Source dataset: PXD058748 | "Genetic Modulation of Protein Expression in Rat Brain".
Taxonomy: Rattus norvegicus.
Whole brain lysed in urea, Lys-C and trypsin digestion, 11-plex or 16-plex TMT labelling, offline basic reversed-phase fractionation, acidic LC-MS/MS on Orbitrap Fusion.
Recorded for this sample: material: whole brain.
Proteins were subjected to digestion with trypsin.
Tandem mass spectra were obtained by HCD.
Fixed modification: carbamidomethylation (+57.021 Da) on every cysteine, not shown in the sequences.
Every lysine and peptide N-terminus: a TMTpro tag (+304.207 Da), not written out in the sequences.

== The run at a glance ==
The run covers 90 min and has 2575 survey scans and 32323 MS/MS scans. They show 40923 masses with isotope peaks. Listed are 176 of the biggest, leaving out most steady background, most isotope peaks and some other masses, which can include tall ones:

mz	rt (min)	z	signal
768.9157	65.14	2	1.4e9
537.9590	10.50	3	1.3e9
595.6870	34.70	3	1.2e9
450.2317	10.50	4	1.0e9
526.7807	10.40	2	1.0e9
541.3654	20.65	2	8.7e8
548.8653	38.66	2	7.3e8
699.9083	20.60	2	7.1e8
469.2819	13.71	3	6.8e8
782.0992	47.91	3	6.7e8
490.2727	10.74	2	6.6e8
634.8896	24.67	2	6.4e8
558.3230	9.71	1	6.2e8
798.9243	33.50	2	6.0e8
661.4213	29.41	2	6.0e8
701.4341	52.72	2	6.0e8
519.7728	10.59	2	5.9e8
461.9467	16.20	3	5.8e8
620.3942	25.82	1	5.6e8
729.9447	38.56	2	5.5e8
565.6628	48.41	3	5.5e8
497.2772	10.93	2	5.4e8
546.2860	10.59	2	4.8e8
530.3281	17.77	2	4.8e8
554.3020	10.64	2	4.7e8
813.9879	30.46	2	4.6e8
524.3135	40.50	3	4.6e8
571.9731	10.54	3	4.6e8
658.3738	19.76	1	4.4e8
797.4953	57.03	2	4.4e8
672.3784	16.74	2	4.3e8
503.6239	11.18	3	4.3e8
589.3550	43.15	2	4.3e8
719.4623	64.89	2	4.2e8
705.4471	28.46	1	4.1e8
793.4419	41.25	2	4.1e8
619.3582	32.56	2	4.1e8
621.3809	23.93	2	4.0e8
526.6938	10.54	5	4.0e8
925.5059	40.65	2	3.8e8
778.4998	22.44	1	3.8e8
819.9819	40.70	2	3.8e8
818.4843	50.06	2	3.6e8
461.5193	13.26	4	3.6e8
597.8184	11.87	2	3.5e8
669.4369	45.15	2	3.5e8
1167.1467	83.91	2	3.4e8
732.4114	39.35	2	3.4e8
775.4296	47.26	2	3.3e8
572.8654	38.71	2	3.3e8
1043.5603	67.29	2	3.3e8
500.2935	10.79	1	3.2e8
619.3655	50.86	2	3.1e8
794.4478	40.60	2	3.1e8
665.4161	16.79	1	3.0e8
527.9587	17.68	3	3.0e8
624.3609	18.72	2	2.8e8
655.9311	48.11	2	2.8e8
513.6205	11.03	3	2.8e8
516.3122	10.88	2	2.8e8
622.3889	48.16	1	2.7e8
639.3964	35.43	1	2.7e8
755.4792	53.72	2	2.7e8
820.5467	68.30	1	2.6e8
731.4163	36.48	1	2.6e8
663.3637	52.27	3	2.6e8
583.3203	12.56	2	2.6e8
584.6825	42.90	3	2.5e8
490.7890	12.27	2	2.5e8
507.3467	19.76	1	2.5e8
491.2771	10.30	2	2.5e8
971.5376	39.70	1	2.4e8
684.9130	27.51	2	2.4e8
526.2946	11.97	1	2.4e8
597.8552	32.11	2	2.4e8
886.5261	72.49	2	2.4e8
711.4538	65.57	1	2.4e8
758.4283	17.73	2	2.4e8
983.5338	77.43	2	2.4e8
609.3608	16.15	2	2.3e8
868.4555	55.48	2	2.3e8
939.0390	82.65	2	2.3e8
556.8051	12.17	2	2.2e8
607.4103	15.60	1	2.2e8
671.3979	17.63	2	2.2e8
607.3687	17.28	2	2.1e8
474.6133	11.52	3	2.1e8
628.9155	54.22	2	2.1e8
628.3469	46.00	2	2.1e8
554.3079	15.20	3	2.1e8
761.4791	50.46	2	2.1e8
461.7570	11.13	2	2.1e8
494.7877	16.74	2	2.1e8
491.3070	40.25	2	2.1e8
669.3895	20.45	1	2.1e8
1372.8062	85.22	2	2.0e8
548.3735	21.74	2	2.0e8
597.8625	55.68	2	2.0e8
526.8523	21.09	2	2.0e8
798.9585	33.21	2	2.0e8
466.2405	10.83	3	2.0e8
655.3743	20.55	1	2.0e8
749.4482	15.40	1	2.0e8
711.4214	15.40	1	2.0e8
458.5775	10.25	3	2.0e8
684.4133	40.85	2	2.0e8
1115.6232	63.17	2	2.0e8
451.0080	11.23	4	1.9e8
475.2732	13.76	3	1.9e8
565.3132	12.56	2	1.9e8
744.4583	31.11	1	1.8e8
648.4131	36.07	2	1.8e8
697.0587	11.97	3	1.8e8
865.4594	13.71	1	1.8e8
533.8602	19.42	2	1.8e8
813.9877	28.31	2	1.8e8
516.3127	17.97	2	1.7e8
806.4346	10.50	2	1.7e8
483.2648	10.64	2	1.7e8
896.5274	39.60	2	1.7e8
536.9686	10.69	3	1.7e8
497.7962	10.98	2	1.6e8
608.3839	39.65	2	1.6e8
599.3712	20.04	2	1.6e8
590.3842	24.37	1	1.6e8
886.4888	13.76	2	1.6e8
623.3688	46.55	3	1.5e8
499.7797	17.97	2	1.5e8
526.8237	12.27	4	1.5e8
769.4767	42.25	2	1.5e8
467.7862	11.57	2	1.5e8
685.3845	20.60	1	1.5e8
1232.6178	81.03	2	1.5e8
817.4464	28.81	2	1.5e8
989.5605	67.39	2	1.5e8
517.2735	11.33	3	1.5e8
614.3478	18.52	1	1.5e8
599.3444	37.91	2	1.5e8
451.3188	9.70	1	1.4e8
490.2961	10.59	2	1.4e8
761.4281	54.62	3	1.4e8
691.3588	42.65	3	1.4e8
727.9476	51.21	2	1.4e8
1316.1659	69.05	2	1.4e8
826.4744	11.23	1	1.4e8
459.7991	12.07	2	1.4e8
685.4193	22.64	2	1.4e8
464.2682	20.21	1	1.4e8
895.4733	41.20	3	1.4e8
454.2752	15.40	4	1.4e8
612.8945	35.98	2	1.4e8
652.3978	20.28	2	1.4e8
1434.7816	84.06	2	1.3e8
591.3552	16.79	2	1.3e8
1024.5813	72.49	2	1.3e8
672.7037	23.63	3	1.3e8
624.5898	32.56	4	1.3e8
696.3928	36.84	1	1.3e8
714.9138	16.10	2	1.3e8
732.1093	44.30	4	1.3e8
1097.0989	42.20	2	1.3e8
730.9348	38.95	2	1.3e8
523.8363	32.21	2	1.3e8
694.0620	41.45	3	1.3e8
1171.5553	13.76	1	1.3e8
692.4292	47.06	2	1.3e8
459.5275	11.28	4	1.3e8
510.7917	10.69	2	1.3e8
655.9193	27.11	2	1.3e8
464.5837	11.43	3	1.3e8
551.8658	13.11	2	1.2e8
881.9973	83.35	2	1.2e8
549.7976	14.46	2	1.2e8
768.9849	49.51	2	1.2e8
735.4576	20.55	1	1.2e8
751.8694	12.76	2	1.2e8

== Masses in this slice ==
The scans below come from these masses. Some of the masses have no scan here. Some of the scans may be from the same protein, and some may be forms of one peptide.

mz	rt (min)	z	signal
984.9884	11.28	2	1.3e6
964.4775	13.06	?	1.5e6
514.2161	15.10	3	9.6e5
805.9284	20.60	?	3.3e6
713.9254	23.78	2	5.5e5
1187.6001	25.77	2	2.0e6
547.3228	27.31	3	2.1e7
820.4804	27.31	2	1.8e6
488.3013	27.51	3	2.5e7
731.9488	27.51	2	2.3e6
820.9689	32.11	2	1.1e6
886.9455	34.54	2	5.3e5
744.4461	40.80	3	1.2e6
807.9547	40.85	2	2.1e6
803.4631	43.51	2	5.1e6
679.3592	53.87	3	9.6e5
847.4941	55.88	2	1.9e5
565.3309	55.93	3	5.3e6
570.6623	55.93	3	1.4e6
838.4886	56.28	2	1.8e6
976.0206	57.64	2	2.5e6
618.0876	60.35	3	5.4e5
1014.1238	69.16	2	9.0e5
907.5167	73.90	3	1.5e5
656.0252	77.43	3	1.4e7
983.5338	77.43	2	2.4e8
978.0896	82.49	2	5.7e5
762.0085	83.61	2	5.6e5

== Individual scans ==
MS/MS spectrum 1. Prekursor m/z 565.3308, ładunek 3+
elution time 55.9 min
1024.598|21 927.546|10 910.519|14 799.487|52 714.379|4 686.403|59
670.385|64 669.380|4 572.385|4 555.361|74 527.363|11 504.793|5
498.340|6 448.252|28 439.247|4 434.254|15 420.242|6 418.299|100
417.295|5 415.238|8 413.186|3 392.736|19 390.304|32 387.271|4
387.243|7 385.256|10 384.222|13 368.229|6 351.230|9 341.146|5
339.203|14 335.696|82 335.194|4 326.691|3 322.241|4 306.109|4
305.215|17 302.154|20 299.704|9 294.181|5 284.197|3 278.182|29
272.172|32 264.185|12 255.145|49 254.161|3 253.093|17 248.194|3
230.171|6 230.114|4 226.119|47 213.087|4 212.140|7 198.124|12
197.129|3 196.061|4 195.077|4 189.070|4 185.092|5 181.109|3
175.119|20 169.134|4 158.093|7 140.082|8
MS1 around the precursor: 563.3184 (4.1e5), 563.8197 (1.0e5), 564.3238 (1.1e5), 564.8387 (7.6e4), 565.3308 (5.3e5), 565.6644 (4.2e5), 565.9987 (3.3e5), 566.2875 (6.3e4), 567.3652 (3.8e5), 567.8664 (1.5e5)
First choice: LHDPQLMGIIPR - 0.99
Marked peaks: 158.093: y1-NH3 | 175.119: y1 | 185.092: int DP-CO | 189.070: int MG | 198.124: int PQ-CO | 213.087: int DP | 226.119: int PQ | 253.093: int HD | 254.161: y2-H2O | 255.145: y2-NH3 | 272.172: y2 | 278.182: b2(2+) | 284.197: int GII | 302.154: int LMG | 305.215: cleaved tag | 326.691: b3-H2O(2+) | 335.194: y6-NH3(2+) | 335.696: b3(2+) | 339.203: int PQL | 341.146: int DPQ | 368.229: y3-NH3 | 384.222: b4(2+) | 385.256: y3 | 390.304: a1 | 415.238: int LMGI | 418.299: b1 | 439.247: b5-H2O(2+) | 448.252: b5(2+) | 498.340: y4 | 504.793: b6(2+) | 527.363: a2 | 555.361: b2 | 669.380: y6-NH3 | 670.385: b3 | 686.403: y6 | 799.487: y7 | 910.519: y8-NH3 | 927.546: y8 | 1024.598: y9

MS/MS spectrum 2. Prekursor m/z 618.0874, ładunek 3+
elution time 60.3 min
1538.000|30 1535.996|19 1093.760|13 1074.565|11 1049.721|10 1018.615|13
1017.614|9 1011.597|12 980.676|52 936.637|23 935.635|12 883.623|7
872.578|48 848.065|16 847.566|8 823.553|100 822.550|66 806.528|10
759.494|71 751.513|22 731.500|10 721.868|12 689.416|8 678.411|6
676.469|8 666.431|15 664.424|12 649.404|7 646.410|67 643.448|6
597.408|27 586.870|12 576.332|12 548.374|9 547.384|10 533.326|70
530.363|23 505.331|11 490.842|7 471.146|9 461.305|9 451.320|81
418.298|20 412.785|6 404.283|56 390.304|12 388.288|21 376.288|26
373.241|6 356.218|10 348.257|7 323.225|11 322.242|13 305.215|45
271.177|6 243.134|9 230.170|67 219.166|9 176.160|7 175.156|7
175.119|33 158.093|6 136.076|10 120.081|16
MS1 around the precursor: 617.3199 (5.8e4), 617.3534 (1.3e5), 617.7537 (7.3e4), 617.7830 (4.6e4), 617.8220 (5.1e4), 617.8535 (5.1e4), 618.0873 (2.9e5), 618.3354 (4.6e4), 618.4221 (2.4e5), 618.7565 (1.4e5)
First choice: VELLLPKK - 0.95
Marked peaks: 305.215: cleaved tag | 356.218: int ELL | 376.288: a1 | 404.283: b1 | 451.320: y1 | 490.842: y3(2+) | 505.331: a2 | 533.326: b2 | 547.384: y4(2+) | 643.448: int LPK | 646.410: b3 | 731.500: a4 | 759.494: b4 | 872.578: b5 | 883.623: y2 | 980.676: y3 | 1093.760: y4

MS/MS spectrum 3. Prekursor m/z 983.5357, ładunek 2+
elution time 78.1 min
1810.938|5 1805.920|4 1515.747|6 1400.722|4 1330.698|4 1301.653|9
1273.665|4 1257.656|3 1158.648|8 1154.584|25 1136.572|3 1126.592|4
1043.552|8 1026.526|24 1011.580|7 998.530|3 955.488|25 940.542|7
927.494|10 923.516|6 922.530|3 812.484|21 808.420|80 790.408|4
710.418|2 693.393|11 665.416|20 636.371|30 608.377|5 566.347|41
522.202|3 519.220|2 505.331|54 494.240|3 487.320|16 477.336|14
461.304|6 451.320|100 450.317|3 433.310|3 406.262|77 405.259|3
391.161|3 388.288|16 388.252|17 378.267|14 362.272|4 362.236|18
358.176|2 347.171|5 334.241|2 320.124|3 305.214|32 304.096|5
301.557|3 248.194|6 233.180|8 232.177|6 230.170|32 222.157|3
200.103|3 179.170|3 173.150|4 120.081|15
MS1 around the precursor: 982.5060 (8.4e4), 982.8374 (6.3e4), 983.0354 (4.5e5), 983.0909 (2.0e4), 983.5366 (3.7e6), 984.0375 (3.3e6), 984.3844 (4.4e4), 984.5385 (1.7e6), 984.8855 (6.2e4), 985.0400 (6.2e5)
First choice: TVMGDFAQFVDK - 0.99
Marked peaks: 120.081: imm. F | 200.103: int AQ | 304.096: int MGD | 305.214: cleaved tag | 320.124: int GDF | 347.171: int FAQ | 378.267: a1 | 391.161: int GDFA | 406.262: b1 | 433.310: y1-H2O | 451.320: y1 | 477.336: a2 | 487.320: b2-H2O | 494.240: int FAQF | 505.331: b2 | 566.347: y2 | 608.377: a3 | 636.371: b3 | 665.416: y3 | 693.393: b4 | 790.408: b5-H2O | 808.420: b5 | 812.484: y4 | 922.530: y5-H2O | 923.516: y5-NH3 | 927.494: a6 | 940.542: y5 | 955.488: b6 | 998.530: a7 | 1011.580: y6 | 1026.526: b7 | 1126.592: a8 | 1136.572: b8-H2O | 1154.584: b8 | 1158.648: y7 | 1273.665: y8 | 1301.653: b9 | 1330.698: y9 | 1400.722: b10 | 1515.747: b11

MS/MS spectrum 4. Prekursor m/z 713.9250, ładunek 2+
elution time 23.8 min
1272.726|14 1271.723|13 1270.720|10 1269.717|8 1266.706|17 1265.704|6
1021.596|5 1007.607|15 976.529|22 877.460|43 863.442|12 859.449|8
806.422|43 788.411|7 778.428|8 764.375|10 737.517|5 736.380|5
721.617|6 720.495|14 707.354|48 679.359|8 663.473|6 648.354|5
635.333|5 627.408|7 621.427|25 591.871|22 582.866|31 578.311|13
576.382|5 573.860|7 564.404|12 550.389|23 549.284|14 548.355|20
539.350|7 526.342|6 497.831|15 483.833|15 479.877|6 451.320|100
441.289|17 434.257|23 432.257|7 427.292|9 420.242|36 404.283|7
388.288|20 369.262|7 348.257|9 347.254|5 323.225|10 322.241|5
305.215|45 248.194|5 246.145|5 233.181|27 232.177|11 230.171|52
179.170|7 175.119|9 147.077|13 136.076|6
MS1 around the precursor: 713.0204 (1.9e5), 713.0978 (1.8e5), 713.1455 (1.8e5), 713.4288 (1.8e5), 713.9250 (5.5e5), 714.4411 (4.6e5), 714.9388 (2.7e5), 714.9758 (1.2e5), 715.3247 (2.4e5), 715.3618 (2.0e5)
First choice: DGTEVAVK - 0.98
Marked peaks: 305.215: cleaved tag | 420.242: b1 | 451.320: y1 | 550.389: y2 | 578.311: b3 | 621.427: y3 | 679.359: a4 | 707.354: b4 | 720.495: y4 | 778.428: a5 | 788.411: b5-H2O | 806.422: b5 | 859.449: b6-H2O | 877.460: b6 | 976.529: b7 | 1007.607: y7

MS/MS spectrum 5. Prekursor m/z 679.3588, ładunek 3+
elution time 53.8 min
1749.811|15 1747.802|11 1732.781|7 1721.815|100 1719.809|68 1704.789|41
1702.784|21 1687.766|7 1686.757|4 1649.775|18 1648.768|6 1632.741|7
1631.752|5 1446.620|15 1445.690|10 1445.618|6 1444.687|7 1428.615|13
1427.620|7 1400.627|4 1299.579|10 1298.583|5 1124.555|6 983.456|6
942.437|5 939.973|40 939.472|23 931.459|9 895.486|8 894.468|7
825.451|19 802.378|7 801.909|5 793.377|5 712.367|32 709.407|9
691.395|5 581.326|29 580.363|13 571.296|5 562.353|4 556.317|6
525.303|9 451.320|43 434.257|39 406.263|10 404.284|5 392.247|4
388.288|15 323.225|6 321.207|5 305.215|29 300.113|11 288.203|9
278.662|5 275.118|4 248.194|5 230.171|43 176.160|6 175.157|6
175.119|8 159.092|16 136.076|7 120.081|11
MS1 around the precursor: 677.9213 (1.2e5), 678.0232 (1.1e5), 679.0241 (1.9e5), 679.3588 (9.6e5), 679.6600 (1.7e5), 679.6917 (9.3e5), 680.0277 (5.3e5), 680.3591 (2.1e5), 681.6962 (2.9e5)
First choice: EFMLCRWEEK - 0.99
Marked peaks: 120.081: imm. F | 159.092: imm. W | 305.215: cleaved tag | 406.263: a1 | 434.257: b1 | 451.320: y1 | 562.353: y2-H2O | 571.296: b6(2+) | 580.363: y2 | 581.326: b2 | 691.395: y3-H2O | 709.407: y3 | 712.367: b3 | 793.377: b9(2+) | 801.909: y9(2+) | 825.451: b4 | 895.486: y4 | 1124.555: b6-NH3

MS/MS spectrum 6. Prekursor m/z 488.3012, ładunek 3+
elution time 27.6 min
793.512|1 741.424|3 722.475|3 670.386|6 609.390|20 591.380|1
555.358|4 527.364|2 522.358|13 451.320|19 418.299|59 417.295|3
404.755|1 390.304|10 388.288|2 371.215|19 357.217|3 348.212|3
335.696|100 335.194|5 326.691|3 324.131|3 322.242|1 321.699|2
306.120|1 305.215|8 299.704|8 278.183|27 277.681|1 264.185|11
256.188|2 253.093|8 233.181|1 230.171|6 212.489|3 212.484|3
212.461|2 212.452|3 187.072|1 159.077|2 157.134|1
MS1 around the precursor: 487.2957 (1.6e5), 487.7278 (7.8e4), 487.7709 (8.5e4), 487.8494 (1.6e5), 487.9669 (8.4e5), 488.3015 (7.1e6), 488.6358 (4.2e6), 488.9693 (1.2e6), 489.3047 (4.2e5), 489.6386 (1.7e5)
First choice: LHDALSAK - 0.99
Marked peaks: 159.077: int SA | 187.072: int DA | 253.093: int HD | 278.183: b2(2+) | 305.215: cleaved tag | 324.131: int HDA | 326.691: b3-H2O(2+) | 335.696: b3(2+) | 371.215: b4(2+) | 390.304: a1 | 418.299: b1 | 451.320: y1 | 522.358: y2 | 527.364: a2 | 555.358: b2 | 591.380: y3-H2O | 609.390: y3 | 670.386: b3 | 722.475: y4 | 741.424: b4 | 793.512: y5

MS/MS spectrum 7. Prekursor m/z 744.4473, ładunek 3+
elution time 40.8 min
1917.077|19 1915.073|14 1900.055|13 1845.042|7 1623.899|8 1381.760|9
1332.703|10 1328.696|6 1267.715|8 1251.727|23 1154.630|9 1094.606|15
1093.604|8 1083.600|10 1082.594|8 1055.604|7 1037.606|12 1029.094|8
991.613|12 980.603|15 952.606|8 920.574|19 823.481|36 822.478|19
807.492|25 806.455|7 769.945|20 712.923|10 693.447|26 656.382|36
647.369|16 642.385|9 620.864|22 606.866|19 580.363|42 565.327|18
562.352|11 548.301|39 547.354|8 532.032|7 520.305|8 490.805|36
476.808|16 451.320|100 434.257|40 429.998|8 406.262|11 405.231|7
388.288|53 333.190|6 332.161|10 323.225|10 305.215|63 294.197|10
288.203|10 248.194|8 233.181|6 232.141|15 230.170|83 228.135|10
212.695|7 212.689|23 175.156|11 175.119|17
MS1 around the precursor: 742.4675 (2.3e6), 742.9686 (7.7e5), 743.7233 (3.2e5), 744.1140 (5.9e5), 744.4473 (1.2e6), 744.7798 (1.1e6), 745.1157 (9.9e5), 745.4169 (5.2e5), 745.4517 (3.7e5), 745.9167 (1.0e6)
First choice: ENKPYALNLEK - 0.99
Marked peaks: 228.135: int LN | 305.215: cleaved tag | 332.161: int PYA | 406.262: a1 | 434.257: b1 | 451.320: y1 | 490.805: b3(2+) | 520.305: a2 | 547.354: int NK | 548.301: b2 | 562.352: y2-H2O | 580.363: y2 | 620.864: b5(2+) | 656.382: b6(2+) | 693.447: y3 | 712.923: b7(2+) | 769.945: b8(2+) | 807.492: y4 | 920.574: y5 | 952.606: a3 | 980.603: b3 | 991.613: y6 | 1251.727: y8

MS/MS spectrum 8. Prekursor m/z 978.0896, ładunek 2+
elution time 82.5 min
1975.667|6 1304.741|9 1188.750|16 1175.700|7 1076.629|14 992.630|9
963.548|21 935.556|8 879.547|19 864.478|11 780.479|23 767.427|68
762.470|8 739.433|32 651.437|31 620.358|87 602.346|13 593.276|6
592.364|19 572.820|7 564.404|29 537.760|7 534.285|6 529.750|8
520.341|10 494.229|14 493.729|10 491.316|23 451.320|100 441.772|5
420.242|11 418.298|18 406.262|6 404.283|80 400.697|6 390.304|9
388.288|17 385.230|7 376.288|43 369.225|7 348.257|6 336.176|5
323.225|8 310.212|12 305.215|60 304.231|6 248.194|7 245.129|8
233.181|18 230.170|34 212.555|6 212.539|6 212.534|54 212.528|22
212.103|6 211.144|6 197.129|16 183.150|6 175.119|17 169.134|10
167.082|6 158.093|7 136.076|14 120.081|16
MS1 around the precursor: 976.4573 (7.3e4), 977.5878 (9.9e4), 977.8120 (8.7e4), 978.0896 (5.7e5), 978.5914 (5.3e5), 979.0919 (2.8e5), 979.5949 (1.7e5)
First choice: VSEFPVIVESLK - 0.99
Marked peaks: 120.081: imm. F | 169.134: int PV-CO | 197.129: int PV | 245.129: int FP | 305.215: cleaved tag | 310.212: int PVI | 376.288: a1 | 404.283: b1 | 451.320: y1 | 491.316: b2 | 564.404: y2 | 592.364: a3 | 602.346: b3-H2O | 620.358: b3 | 651.437: y3 | 739.433: a4 | 762.470: y4-H2O | 767.427: b4 | 780.479: y4 | 864.478: b5 | 879.547: y5 | 935.556: a6 | 963.548: b6 | 992.630: y6 | 1076.629: b7 | 1175.700: b8 | 1188.750: y8 | 1304.741: b9

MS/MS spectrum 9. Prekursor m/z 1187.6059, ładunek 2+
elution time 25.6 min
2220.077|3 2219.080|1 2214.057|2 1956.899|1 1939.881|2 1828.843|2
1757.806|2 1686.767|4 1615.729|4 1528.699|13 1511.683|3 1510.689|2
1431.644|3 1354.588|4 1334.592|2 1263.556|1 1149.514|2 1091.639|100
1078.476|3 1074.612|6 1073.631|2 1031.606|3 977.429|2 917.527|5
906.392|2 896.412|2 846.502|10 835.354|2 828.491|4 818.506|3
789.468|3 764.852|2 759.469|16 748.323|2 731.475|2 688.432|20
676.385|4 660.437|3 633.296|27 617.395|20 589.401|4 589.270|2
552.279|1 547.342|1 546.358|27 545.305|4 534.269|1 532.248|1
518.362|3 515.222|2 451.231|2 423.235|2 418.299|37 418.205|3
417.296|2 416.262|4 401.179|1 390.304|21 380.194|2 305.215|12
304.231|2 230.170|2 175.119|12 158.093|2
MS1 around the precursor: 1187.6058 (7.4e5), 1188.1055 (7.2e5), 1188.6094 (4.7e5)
First choice: IQAAASPPANATAASDTNAGDR - 0.99
Marked peaks: 158.093: y1-NH3 | 175.119: y1 | 305.215: cleaved tag | 380.194: int PPAN | 390.304: a1 | 401.179: y4-NH3 | 418.205: y4 | 418.299: b1 | 451.231: int PPANA | 515.222: y5-NH3 | 518.362: a2 | 532.248: y5 | 546.358: b2 | 552.279: int PPANAT | 589.401: a3 | 617.395: b3 | 633.296: y6 | 660.437: a4 | 688.432: b4 | 731.475: a5 | 748.323: y7 | 759.469: b5 | 764.852: y16(2+) | 818.506: a6 | 828.491: b6-H2O | 835.354: y8 | 846.502: b6 | 906.392: y9 | 977.429: y10 | 1078.476: y11 | 1149.514: y12 | 1263.556: y13 | 1334.592: y14 | 1431.644: y15 | 1510.689: y16-H2O | 1511.683: y16-NH3 | 1528.699: y16 | 1615.729: y17 | 1686.767: y18 | 1757.806: y19 | 1828.843: y20 | 1939.881: y21-NH3 | 1956.899: y21

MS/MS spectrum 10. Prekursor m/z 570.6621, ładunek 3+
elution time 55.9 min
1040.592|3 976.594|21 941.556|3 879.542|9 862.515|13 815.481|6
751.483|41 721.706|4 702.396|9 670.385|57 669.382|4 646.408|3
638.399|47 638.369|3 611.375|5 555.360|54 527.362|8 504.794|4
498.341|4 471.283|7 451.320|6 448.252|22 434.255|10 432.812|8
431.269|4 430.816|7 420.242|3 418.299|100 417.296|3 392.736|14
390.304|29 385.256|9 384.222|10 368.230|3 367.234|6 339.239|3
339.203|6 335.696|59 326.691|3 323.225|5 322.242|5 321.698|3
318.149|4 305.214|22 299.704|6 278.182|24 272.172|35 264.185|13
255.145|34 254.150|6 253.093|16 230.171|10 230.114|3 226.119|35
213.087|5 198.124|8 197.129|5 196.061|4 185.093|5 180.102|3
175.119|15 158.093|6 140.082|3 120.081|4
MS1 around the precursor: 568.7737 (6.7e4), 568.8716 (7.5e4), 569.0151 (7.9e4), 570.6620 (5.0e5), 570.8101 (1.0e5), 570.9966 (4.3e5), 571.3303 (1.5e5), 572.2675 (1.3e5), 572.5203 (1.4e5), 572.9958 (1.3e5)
Against scan 1, the neutral mass is about 15.99 Da heavier. Recurring here: scan 1's b3(2+), b4(2+), b5(2+), b6(2+), y1, y2, y3 and y4. Shifted by that mass: that scan's y6 to 702.396, y7 to 815.481, y9 to 1040.592.
First choice: LHDPQLM(ox)GIIPR - 0.99
Marked peaks: 158.093: y1-NH3 | 175.119: y1 | 185.093: int DP-CO | 198.124: int PQ-CO | 213.087: int DP | 226.119: int PQ | 253.093: int HD | 255.145: y2-NH3 | 272.172: y2 | 278.182: b2(2+) | 305.214: cleaved tag | 318.149: int LM(ox)G | 326.691: b3-H2O(2+) | 335.696: b3(2+) | 339.203: int PQL | 368.230: y3-NH3 | 384.222: b4(2+) | 385.256: y3 | 390.304: a1 | 418.299: b1 | 448.252: b5(2+) | 498.341: y4 | 504.794: b6(2+) | 527.362: a2 | 555.360: b2 | 638.399: y6-CH4SO | 670.385: b3 | 702.396: y6 | 751.483: y7-CH4SO | 815.481: y7 | 879.542: y8-CH4SO | 976.594: y9-CH4SO | 1040.592: y9

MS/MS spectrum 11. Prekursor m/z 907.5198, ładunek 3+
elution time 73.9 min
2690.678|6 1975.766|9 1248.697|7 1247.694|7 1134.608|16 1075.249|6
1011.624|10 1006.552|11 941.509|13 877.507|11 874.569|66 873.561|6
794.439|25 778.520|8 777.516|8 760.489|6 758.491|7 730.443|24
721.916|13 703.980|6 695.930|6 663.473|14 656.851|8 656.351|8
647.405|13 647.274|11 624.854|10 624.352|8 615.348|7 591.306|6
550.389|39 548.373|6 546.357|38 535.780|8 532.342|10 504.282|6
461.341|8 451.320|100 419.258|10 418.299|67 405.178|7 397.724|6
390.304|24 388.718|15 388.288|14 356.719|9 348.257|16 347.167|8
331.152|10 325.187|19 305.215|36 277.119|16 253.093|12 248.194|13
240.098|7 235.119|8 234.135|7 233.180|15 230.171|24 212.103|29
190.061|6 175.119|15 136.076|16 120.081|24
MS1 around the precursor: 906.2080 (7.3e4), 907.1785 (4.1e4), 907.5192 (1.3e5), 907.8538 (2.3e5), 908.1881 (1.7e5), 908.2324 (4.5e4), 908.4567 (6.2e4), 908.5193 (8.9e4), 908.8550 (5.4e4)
First choice: IQTM(ox)FEQLALVDHPNIVK - 0.99
Marked peaks: 120.081: imm. F | 212.103: int PN | 235.119: int HP | 253.093: int DH | 277.119: int FE | 305.215: cleaved tag | 325.187: int PNI | 390.304: a1 | 405.178: int FEQ | 418.299: b1 | 451.320: y1 | 546.357: b2 | 550.389: y2 | 647.405: b3 | 663.473: y3 | 730.443: b4-CH4SO | 760.489: y4-NH3 | 777.516: y4 | 794.439: b4 | 874.569: y5 | 877.507: b5-CH4SO | 941.509: b5 | 1006.552: b6-CH4SO | 1011.624: y6 | 1134.608: b7-CH4SO | 1247.694: b8-CH4SO | 1248.697: b8-CH4SO 13C

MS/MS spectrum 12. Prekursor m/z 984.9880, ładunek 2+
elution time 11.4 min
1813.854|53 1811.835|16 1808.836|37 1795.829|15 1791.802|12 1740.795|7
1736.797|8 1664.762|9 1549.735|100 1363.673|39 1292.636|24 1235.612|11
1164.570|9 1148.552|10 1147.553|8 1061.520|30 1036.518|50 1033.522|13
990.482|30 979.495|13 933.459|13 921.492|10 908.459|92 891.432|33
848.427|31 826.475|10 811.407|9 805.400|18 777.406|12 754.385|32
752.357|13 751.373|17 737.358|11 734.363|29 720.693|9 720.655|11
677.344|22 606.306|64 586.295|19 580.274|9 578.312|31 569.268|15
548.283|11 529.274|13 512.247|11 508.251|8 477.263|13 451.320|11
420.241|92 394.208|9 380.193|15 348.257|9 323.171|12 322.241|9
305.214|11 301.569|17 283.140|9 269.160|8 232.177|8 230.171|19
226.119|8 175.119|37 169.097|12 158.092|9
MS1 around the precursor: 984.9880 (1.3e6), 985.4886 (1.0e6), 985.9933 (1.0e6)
First choice: DGEAGAQGAPGPAGPAGER - 0.99
Marked peaks: 158.092: y1-NH3 | 169.097: int AP | 175.119: y1 | 226.119: int GAP | 283.140: int GAPG | 305.214: cleaved tag | 323.171: int APGP | 380.193: int PGPAG | 394.208: int PAGPA | 420.241: b1 | 477.263: b2 | 512.247: y5-NH3 | 529.274: y5 | 569.268: y6-NH3 | 578.312: a3 | 586.295: y6 | 606.306: b3 | 677.344: b4 | 734.363: b5 | 737.358: y8-NH3 | 754.385: y8 | 777.406: a6 | 805.400: b6 | 811.407: y9 | 891.432: y10-NH3 | 908.459: y10 | 933.459: b7 | 979.495: y11 | 990.482: b8 | 1033.522: a9 | 1036.518: y12 | 1061.520: b9 | 1147.553: y13-NH3 | 1148.552: y13-NH3 13C | 1164.570: y13 | 1235.612: y14 | 1292.636: y15 | 1363.673: y16 | 1549.735: y18

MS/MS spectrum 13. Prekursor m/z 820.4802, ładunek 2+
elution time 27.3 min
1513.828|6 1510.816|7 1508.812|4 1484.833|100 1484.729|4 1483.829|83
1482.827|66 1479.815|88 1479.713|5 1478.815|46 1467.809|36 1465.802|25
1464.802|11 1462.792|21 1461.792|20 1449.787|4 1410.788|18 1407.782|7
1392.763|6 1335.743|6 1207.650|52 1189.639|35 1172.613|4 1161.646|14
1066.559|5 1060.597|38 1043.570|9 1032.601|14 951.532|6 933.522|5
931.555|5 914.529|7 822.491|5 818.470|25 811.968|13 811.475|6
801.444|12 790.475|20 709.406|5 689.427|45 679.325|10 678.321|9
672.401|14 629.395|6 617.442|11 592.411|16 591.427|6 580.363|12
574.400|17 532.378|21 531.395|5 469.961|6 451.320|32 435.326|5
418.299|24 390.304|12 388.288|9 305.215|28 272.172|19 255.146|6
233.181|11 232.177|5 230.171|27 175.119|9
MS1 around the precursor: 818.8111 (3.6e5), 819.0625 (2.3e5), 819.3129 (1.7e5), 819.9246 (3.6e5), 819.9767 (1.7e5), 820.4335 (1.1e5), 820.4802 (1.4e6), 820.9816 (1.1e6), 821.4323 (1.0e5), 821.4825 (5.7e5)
First choice: LRDEIEEK - 0.99
Marked peaks: 305.215: cleaved tag | 390.304: a1 | 418.299: b1 | 451.320: y1 | 574.400: b2 | 580.363: y2 | 672.401: b3-NH3 | 689.427: b3 | 709.406: y3 | 790.475: a4 | 801.444: b4-NH3 | 811.475: precursor-H2O(2+) | 811.968: precursor-NH3(2+) | 818.470: b4 | 822.491: y4 | 914.529: b5-NH3 | 931.555: b5 | 933.522: y5-H2O | 951.532: y5 | 1032.601: a6 | 1043.570: b6-NH3 | 1060.597: b6 | 1066.559: y6 | 1161.646: a7 | 1172.613: b7-NH3 | 1189.639: b7

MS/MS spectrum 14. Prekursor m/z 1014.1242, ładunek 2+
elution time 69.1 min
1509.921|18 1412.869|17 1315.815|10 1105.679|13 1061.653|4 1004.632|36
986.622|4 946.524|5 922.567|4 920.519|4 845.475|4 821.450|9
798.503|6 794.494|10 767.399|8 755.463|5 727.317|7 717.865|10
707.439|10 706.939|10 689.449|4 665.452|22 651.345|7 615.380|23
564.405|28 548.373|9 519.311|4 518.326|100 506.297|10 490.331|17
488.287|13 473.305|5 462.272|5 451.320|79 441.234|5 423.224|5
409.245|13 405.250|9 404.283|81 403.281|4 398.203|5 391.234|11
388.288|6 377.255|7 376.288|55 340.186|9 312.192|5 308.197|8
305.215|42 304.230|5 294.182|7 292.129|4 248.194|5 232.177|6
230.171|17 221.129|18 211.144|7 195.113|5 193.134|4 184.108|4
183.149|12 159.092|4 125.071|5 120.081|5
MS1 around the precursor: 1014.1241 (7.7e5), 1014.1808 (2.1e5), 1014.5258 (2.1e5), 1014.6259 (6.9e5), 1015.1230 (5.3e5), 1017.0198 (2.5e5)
First choice: VNPPPITPLETIK - 0.99
Marked peaks: 183.149: int PI-CO | 195.113: int PP | 211.144: int PI | 294.182: int PIT-H2O | 305.215: cleaved tag | 308.197: int PPI | 312.192: int PIT | 340.186: int PLE | 376.288: a1 | 404.283: b1 | 405.250: int PPPI | 409.245: int PPIT | 441.234: int TPLE | 451.320: y1 | 490.331: a2 | 506.297: int PPPIT | 518.326: b2 | 564.405: y2 | 615.380: b3 | 665.452: y3 | 706.939: y10(2+) | 707.439: y10(2+) 13C | 755.463: y11(2+) | 794.494: y4 | 922.567: b6 | 986.622: y6-H2O | 1004.632: y6 | 1105.679: y7 | 1315.815: y9 | 1412.869: y10 | 1509.921: y11
Looks chimeric with: VSCLGVTDDGM(ox)AVATGSWDSFLK [z=3] - 651.345: b3 | 798.503: y4 | 821.450: b5 | 920.519: b6

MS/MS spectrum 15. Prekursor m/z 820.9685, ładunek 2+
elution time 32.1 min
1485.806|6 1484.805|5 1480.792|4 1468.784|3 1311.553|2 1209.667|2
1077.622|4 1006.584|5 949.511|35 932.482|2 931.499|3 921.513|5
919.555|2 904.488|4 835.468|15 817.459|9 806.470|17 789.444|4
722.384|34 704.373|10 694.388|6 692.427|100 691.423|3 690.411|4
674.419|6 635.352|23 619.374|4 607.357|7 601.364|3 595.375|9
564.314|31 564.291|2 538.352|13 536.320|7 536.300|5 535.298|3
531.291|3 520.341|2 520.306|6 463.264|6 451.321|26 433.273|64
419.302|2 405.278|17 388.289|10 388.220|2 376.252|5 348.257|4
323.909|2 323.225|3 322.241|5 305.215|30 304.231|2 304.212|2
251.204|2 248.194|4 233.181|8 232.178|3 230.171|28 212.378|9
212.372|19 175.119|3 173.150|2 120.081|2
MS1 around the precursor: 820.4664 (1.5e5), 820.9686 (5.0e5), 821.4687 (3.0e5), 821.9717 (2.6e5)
First choice: QMASLNPGSK - 0.99
Marked peaks: 305.215: cleaved tag | 405.278: a1 | 433.273: b1 | 451.321: y1 | 520.341: y2-H2O | 536.320: a2 | 538.352: y2 | 564.314: b2 | 595.375: y3 | 607.357: a3 | 635.352: b3 | 674.419: y4-H2O | 692.427: y4 | 694.388: a4 | 704.373: b4-H2O | 722.384: b4 | 789.444: y5-NH3 | 806.470: y5 | 817.459: b5-H2O | 835.468: b5 | 919.555: y6 | 921.513: a6 | 931.499: b6-H2O | 932.482: b6-NH3 | 949.511: b6 | 1006.584: y7 | 1077.622: y8

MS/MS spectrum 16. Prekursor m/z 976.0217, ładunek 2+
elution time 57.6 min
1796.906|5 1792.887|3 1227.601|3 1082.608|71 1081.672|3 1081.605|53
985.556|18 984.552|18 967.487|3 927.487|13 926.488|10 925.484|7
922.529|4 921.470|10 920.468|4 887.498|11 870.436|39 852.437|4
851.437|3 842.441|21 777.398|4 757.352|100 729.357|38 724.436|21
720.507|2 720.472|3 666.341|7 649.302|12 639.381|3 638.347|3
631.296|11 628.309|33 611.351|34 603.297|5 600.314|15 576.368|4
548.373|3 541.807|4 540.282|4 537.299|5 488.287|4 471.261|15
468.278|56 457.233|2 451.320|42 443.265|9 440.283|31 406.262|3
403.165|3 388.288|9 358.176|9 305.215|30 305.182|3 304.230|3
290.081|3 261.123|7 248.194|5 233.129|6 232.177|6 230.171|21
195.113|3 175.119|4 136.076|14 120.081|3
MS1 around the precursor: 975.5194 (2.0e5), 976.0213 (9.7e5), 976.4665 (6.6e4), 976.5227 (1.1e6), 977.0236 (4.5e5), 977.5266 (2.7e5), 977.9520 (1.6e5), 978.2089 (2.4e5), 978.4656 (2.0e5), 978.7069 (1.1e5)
First choice: YCELPPYLCK - 0.99
Marked peaks: 136.076: imm. Y | 195.113: int PP | 233.129: int PY-CO | 261.123: int PY | 290.081: int CE | 305.215: cleaved tag | 358.176: int PPY | 403.165: int CEL | 440.283: a1 | 451.320: y1 | 468.278: b1 | 471.261: int LPPY | 600.314: a2 | 611.351: y2 | 628.309: b2 | 631.296: int PPYLC | 724.436: y3 | 729.357: a3 | 757.352: b3 | 842.441: a4 | 870.436: b4 | 887.498: y4 | 967.487: b5 | 984.552: y5 | 985.556: y5 13C | 1081.605: y6 | 1082.608: y6 13C | 1227.601: b7

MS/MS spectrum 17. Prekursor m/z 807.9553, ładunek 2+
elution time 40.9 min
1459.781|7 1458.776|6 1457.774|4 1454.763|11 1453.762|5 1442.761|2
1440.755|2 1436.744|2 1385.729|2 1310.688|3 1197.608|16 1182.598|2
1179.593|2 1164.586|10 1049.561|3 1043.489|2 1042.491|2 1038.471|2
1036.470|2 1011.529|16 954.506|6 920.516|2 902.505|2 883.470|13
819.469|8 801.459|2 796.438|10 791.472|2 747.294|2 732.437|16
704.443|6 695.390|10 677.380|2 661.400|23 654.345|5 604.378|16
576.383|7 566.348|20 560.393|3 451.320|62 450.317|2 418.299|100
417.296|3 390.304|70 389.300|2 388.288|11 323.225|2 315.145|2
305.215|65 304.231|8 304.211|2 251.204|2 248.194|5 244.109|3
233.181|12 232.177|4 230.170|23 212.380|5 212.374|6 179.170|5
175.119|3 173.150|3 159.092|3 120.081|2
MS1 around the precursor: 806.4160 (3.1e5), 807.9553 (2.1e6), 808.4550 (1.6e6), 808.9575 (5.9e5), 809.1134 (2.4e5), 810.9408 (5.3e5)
First choice: IWGASTEDK - 0.99
Marked peaks: 159.092: imm. W | 244.109: int WG | 305.215: cleaved tag | 315.145: int WGA | 390.304: a1 | 418.299: b1 | 451.320: y1 | 566.348: y2 | 576.383: a2 | 604.378: b2 | 661.400: b3 | 677.380: y3-H2O | 695.390: y3 | 704.443: a4 | 732.437: b4 | 791.472: a5 | 796.438: y4 | 801.459: b5-H2O | 819.469: b5 | 883.470: y5 | 902.505: b6-H2O | 920.516: b6 | 954.506: y6 | 1011.529: y7 | 1049.561: b7 | 1164.586: b8 | 1179.593: y8-H2O | 1197.608: y8

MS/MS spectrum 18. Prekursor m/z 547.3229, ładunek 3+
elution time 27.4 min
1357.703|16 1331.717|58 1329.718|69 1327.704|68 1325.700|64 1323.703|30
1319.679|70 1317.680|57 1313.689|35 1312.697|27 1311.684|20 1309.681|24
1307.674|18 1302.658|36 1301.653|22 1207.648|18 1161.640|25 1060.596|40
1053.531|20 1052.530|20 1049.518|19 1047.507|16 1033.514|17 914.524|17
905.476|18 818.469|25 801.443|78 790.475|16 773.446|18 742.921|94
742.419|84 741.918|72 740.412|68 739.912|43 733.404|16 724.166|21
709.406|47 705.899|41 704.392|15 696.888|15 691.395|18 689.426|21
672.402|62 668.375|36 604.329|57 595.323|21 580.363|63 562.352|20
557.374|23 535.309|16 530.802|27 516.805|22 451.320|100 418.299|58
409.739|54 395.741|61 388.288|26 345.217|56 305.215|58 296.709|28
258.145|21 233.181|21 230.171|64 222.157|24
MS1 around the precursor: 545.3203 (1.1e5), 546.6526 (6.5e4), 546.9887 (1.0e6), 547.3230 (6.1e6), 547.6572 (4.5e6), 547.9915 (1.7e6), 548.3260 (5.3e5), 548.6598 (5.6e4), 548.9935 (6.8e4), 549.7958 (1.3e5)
The same neutral mass as scan 13, in a different charge state and at about the same time. The peaks in common include that scan's b1, b3, b4, b6, y1, y2 and y3.
First choice: LRDEIEEK - 0.99
Marked peaks: 305.215: cleaved tag | 345.217: b3(2+) | 409.739: b4(2+) | 418.299: b1 | 451.320: y1 | 530.802: b6(2+) | 557.374: b2-NH3 | 562.352: y2-H2O | 580.363: y2 | 595.323: b7(2+) | 672.402: b3-NH3 | 689.426: b3 | 691.395: y3-H2O | 709.406: y3 | 790.475: a4 | 801.443: b4-NH3 | 818.469: b4 | 914.524: b5-NH3 | 1060.596: b6

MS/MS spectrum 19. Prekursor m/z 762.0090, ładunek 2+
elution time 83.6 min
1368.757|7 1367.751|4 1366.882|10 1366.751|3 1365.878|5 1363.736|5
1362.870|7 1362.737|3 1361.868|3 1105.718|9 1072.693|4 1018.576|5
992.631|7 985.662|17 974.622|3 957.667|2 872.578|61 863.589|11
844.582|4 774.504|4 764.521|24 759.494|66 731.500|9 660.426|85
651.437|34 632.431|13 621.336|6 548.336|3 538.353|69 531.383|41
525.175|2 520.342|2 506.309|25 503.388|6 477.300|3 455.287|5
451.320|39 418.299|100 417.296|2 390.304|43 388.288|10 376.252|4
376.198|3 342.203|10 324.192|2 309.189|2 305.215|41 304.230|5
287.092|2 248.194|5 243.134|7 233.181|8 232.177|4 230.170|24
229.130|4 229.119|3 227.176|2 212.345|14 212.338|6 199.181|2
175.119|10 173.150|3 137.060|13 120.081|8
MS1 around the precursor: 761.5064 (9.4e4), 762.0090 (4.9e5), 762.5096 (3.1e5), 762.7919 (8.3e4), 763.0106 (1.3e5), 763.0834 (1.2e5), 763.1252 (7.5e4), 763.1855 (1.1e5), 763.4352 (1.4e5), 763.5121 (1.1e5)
First choice: LLEVLISK - 0.99
Marked peaks: 199.181: int LI-CO | 227.176: int LI | 229.119: int EV | 243.134: int LE | 305.215: cleaved tag | 324.192: int LEV-H2O | 342.203: int LEV | 390.304: a1 | 418.299: b1 | 451.320: y1 | 455.287: int LEVL | 503.388: a2 | 520.342: y2-H2O | 531.383: b2 | 538.353: y2 | 632.431: a3 | 651.437: y3 | 660.426: b3 | 731.500: a4 | 759.494: b4 | 764.521: y4 | 844.582: a5 | 863.589: y5 | 872.578: b5 | 957.667: a6 | 974.622: y6-H2O | 985.662: b6 | 992.631: y6 | 1072.693: b7 | 1105.718: y7

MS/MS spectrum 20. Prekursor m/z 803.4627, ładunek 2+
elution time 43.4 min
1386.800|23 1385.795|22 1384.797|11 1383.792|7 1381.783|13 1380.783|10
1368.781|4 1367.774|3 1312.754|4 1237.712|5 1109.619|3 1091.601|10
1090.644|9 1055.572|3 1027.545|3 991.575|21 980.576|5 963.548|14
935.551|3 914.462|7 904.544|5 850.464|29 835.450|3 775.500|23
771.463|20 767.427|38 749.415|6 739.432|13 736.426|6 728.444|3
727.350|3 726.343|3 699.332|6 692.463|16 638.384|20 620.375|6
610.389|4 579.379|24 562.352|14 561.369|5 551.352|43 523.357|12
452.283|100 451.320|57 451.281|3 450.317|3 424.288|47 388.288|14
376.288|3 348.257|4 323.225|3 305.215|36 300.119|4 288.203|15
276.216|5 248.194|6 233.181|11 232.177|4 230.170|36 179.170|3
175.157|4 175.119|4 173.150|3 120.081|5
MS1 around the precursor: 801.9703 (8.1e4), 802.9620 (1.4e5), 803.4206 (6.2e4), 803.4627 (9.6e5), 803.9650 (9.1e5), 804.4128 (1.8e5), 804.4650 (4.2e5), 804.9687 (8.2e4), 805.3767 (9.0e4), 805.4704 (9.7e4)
First choice: FVSEM(ox)LQK - 0.99
Marked peaks: 120.081: imm. F | 305.215: cleaved tag | 424.288: a1 | 451.320: y1 | 452.283: b1 | 523.357: a2 | 551.352: b2 | 561.369: y2-H2O | 562.352: y2-NH3 | 579.379: y2 | 610.389: a3 | 620.375: b3-H2O | 638.384: b3 | 692.463: y3 | 739.432: a4 | 749.415: b4-H2O | 767.427: b4 | 771.463: precursor-CH4SO(2+) | 775.500: y4-CH4SO | 850.464: b5-CH4SO | 904.544: y5-CH4SO | 914.462: b5 | 963.548: b6-CH4SO | 991.575: y6-CH4SO | 1027.545: b6 | 1055.572: y6 | 1090.644: y7-CH4SO | 1091.601: b7-CH4SO

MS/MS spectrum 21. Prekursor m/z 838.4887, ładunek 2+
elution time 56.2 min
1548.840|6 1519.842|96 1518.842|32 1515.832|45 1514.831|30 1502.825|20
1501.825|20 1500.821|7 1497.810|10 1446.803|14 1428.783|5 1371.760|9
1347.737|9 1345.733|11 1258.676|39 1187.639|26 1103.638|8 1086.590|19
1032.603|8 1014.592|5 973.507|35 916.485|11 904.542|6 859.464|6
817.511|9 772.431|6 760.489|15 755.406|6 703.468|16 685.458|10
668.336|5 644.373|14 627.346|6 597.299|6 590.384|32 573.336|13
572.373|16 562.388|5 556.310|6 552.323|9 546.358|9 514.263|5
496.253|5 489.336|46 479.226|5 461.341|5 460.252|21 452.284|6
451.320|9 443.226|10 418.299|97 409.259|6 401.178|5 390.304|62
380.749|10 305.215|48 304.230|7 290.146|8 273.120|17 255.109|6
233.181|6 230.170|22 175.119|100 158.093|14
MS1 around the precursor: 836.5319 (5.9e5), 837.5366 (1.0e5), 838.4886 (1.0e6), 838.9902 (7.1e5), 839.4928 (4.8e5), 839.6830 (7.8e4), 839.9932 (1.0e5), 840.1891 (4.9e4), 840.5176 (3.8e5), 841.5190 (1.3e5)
First choice: LATLGGSQALGLDR - 0.99
Marked peaks: 158.093: y1-NH3 | 175.119: y1 | 273.120: y2-NH3 | 290.146: y2 | 305.215: cleaved tag | 390.304: a1 | 418.299: b1 | 443.226: y4-NH3 | 460.252: y4 | 461.341: a2 | 489.336: b2 | 556.310: y5-NH3 | 562.388: a3 | 572.373: b3-H2O | 573.336: y5 | 590.384: b3 | 627.346: y6-NH3 | 644.373: y6 | 685.458: b4-H2O | 703.468: b4 | 755.406: y7-NH3 | 760.489: b5 | 772.431: y7 | 817.511: b6 | 859.464: y8 | 904.542: b7 | 916.485: y9 | 973.507: y10 | 1014.592: b8-H2O | 1032.603: b8 | 1086.590: y11 | 1103.638: b9 | 1187.639: y12 | 1258.676: y13

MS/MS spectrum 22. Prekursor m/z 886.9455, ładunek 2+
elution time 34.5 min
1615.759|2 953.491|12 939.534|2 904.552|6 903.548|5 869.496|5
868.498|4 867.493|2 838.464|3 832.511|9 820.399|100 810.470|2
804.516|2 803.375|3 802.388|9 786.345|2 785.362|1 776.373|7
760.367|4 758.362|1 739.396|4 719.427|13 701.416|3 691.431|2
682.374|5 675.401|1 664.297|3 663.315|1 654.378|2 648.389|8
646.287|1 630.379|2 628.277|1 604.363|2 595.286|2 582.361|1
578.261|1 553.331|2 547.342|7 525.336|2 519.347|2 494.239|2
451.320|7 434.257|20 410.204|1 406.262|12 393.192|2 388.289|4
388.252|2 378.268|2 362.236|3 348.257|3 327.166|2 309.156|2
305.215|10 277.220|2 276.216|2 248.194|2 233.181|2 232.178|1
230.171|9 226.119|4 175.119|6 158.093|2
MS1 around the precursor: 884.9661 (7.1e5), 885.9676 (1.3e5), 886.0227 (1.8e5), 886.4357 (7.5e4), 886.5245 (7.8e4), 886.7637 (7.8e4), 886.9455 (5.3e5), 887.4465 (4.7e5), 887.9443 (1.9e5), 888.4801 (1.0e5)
First choice: TFEGVDPQTTSMR - 0.99
Marked peaks: 158.093: y1-NH3 | 175.119: y1 | 226.119: int PQ | 305.215: cleaved tag | 309.156: int PQT-H2O | 327.166: int PQT | 378.268: a1 | 393.192: y3 | 406.262: b1 | 494.239: y4 | 525.336: a2 | 553.331: b2 | 578.261: y5-NH3 | 595.286: y5 | 646.287: int PQTTSM | 654.378: a3 | 682.374: b3 | 739.396: b4 | 802.388: y7-H2O | 803.375: y7-NH3 | 810.470: a5 | 820.399: y7 | 838.464: b5 | 953.491: b6
Looks chimeric with: EITALAPSTMK [z=2] - 451.320: y1 | 547.342: b2 | 582.361: y2 | 648.389: b3 | 719.427: b4 | 832.511: b5 | 867.493: y5 | 903.548: b6

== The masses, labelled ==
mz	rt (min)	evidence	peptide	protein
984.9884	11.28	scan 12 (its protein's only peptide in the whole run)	DGEAGAQGAPGPAGPAGER	Col1a1 (rests on one peptide)
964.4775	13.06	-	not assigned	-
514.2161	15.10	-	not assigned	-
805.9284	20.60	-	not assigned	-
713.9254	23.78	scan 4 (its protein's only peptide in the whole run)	DGTEVAVK	Coq8b (rests on one peptide)
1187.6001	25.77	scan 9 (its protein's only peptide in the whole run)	IQAAASPPANATAASDTNAGDR	Gsk3b (rests on one peptide)
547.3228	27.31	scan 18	LRDEIEEK	Kif5c
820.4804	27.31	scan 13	LRDEIEEK	Kif5c
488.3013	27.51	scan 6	LHDALSAK	Fh
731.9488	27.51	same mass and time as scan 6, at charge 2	LHDALSAK	Fh
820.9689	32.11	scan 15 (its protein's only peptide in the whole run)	QMASLNPGSK	Fam120b (rests on one peptide)
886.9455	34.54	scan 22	TFEGVDPQTTSMR	Gdi1
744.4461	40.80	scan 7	ENKPYALNLEK	Scg2
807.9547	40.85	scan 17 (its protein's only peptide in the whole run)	IWGASTEDK	Pcif1 (rests on one peptide)
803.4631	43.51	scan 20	FVSEM(ox)LQK	Gda
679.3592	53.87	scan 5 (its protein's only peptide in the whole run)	EFMLCRWEEK	Ndufa8 (rests on one peptide)
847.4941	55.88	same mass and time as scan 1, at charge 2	LHDPQLMGIIPR	Kif5c (or a close relative)
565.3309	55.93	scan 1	LHDPQLMGIIPR	Kif5c (or a close relative)
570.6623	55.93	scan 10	LHDPQLM(ox)GIIPR	Kif5c (or a close relative)
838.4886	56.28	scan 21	LATLGGSQALGLDR	Gda
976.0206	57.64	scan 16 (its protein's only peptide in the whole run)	YCELPPYLCK	Gdpd1 (rests on one peptide)
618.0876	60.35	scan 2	VELLLPKK	Mpc2
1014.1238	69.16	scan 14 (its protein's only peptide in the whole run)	VNPPPITPLETIK	Egr3 (rests on one peptide)
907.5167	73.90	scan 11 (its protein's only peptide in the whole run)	IQTM(ox)FEQLALVDHPNIVK	Nrbp2 (rests on one peptide)
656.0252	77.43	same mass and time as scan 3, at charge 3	TVMGDFAQFVDK	Alb
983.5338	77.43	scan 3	TVMGDFAQFVDK	Alb
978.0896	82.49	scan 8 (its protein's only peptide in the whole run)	VSEFPVIVESLK	Ric8b (rests on one peptide)
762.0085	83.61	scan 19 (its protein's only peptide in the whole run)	LLEVLISK	Fam13b (rests on one peptide)

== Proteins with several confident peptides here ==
- Scans 1, 10, 13 and 18: 2 peptides of Kinesin heavy chain isoform 5C (Kif5c, P56536). These scans cover residues 100-111 and 720-727 of its 955 residues. 1 of the peptides could also come from a close relative.
- Scans 20 and 21: 2 peptides of Guanine deaminase (Gda, Q9WTT6). These scans cover residues 194-201 and 371-384 of its 454 residues.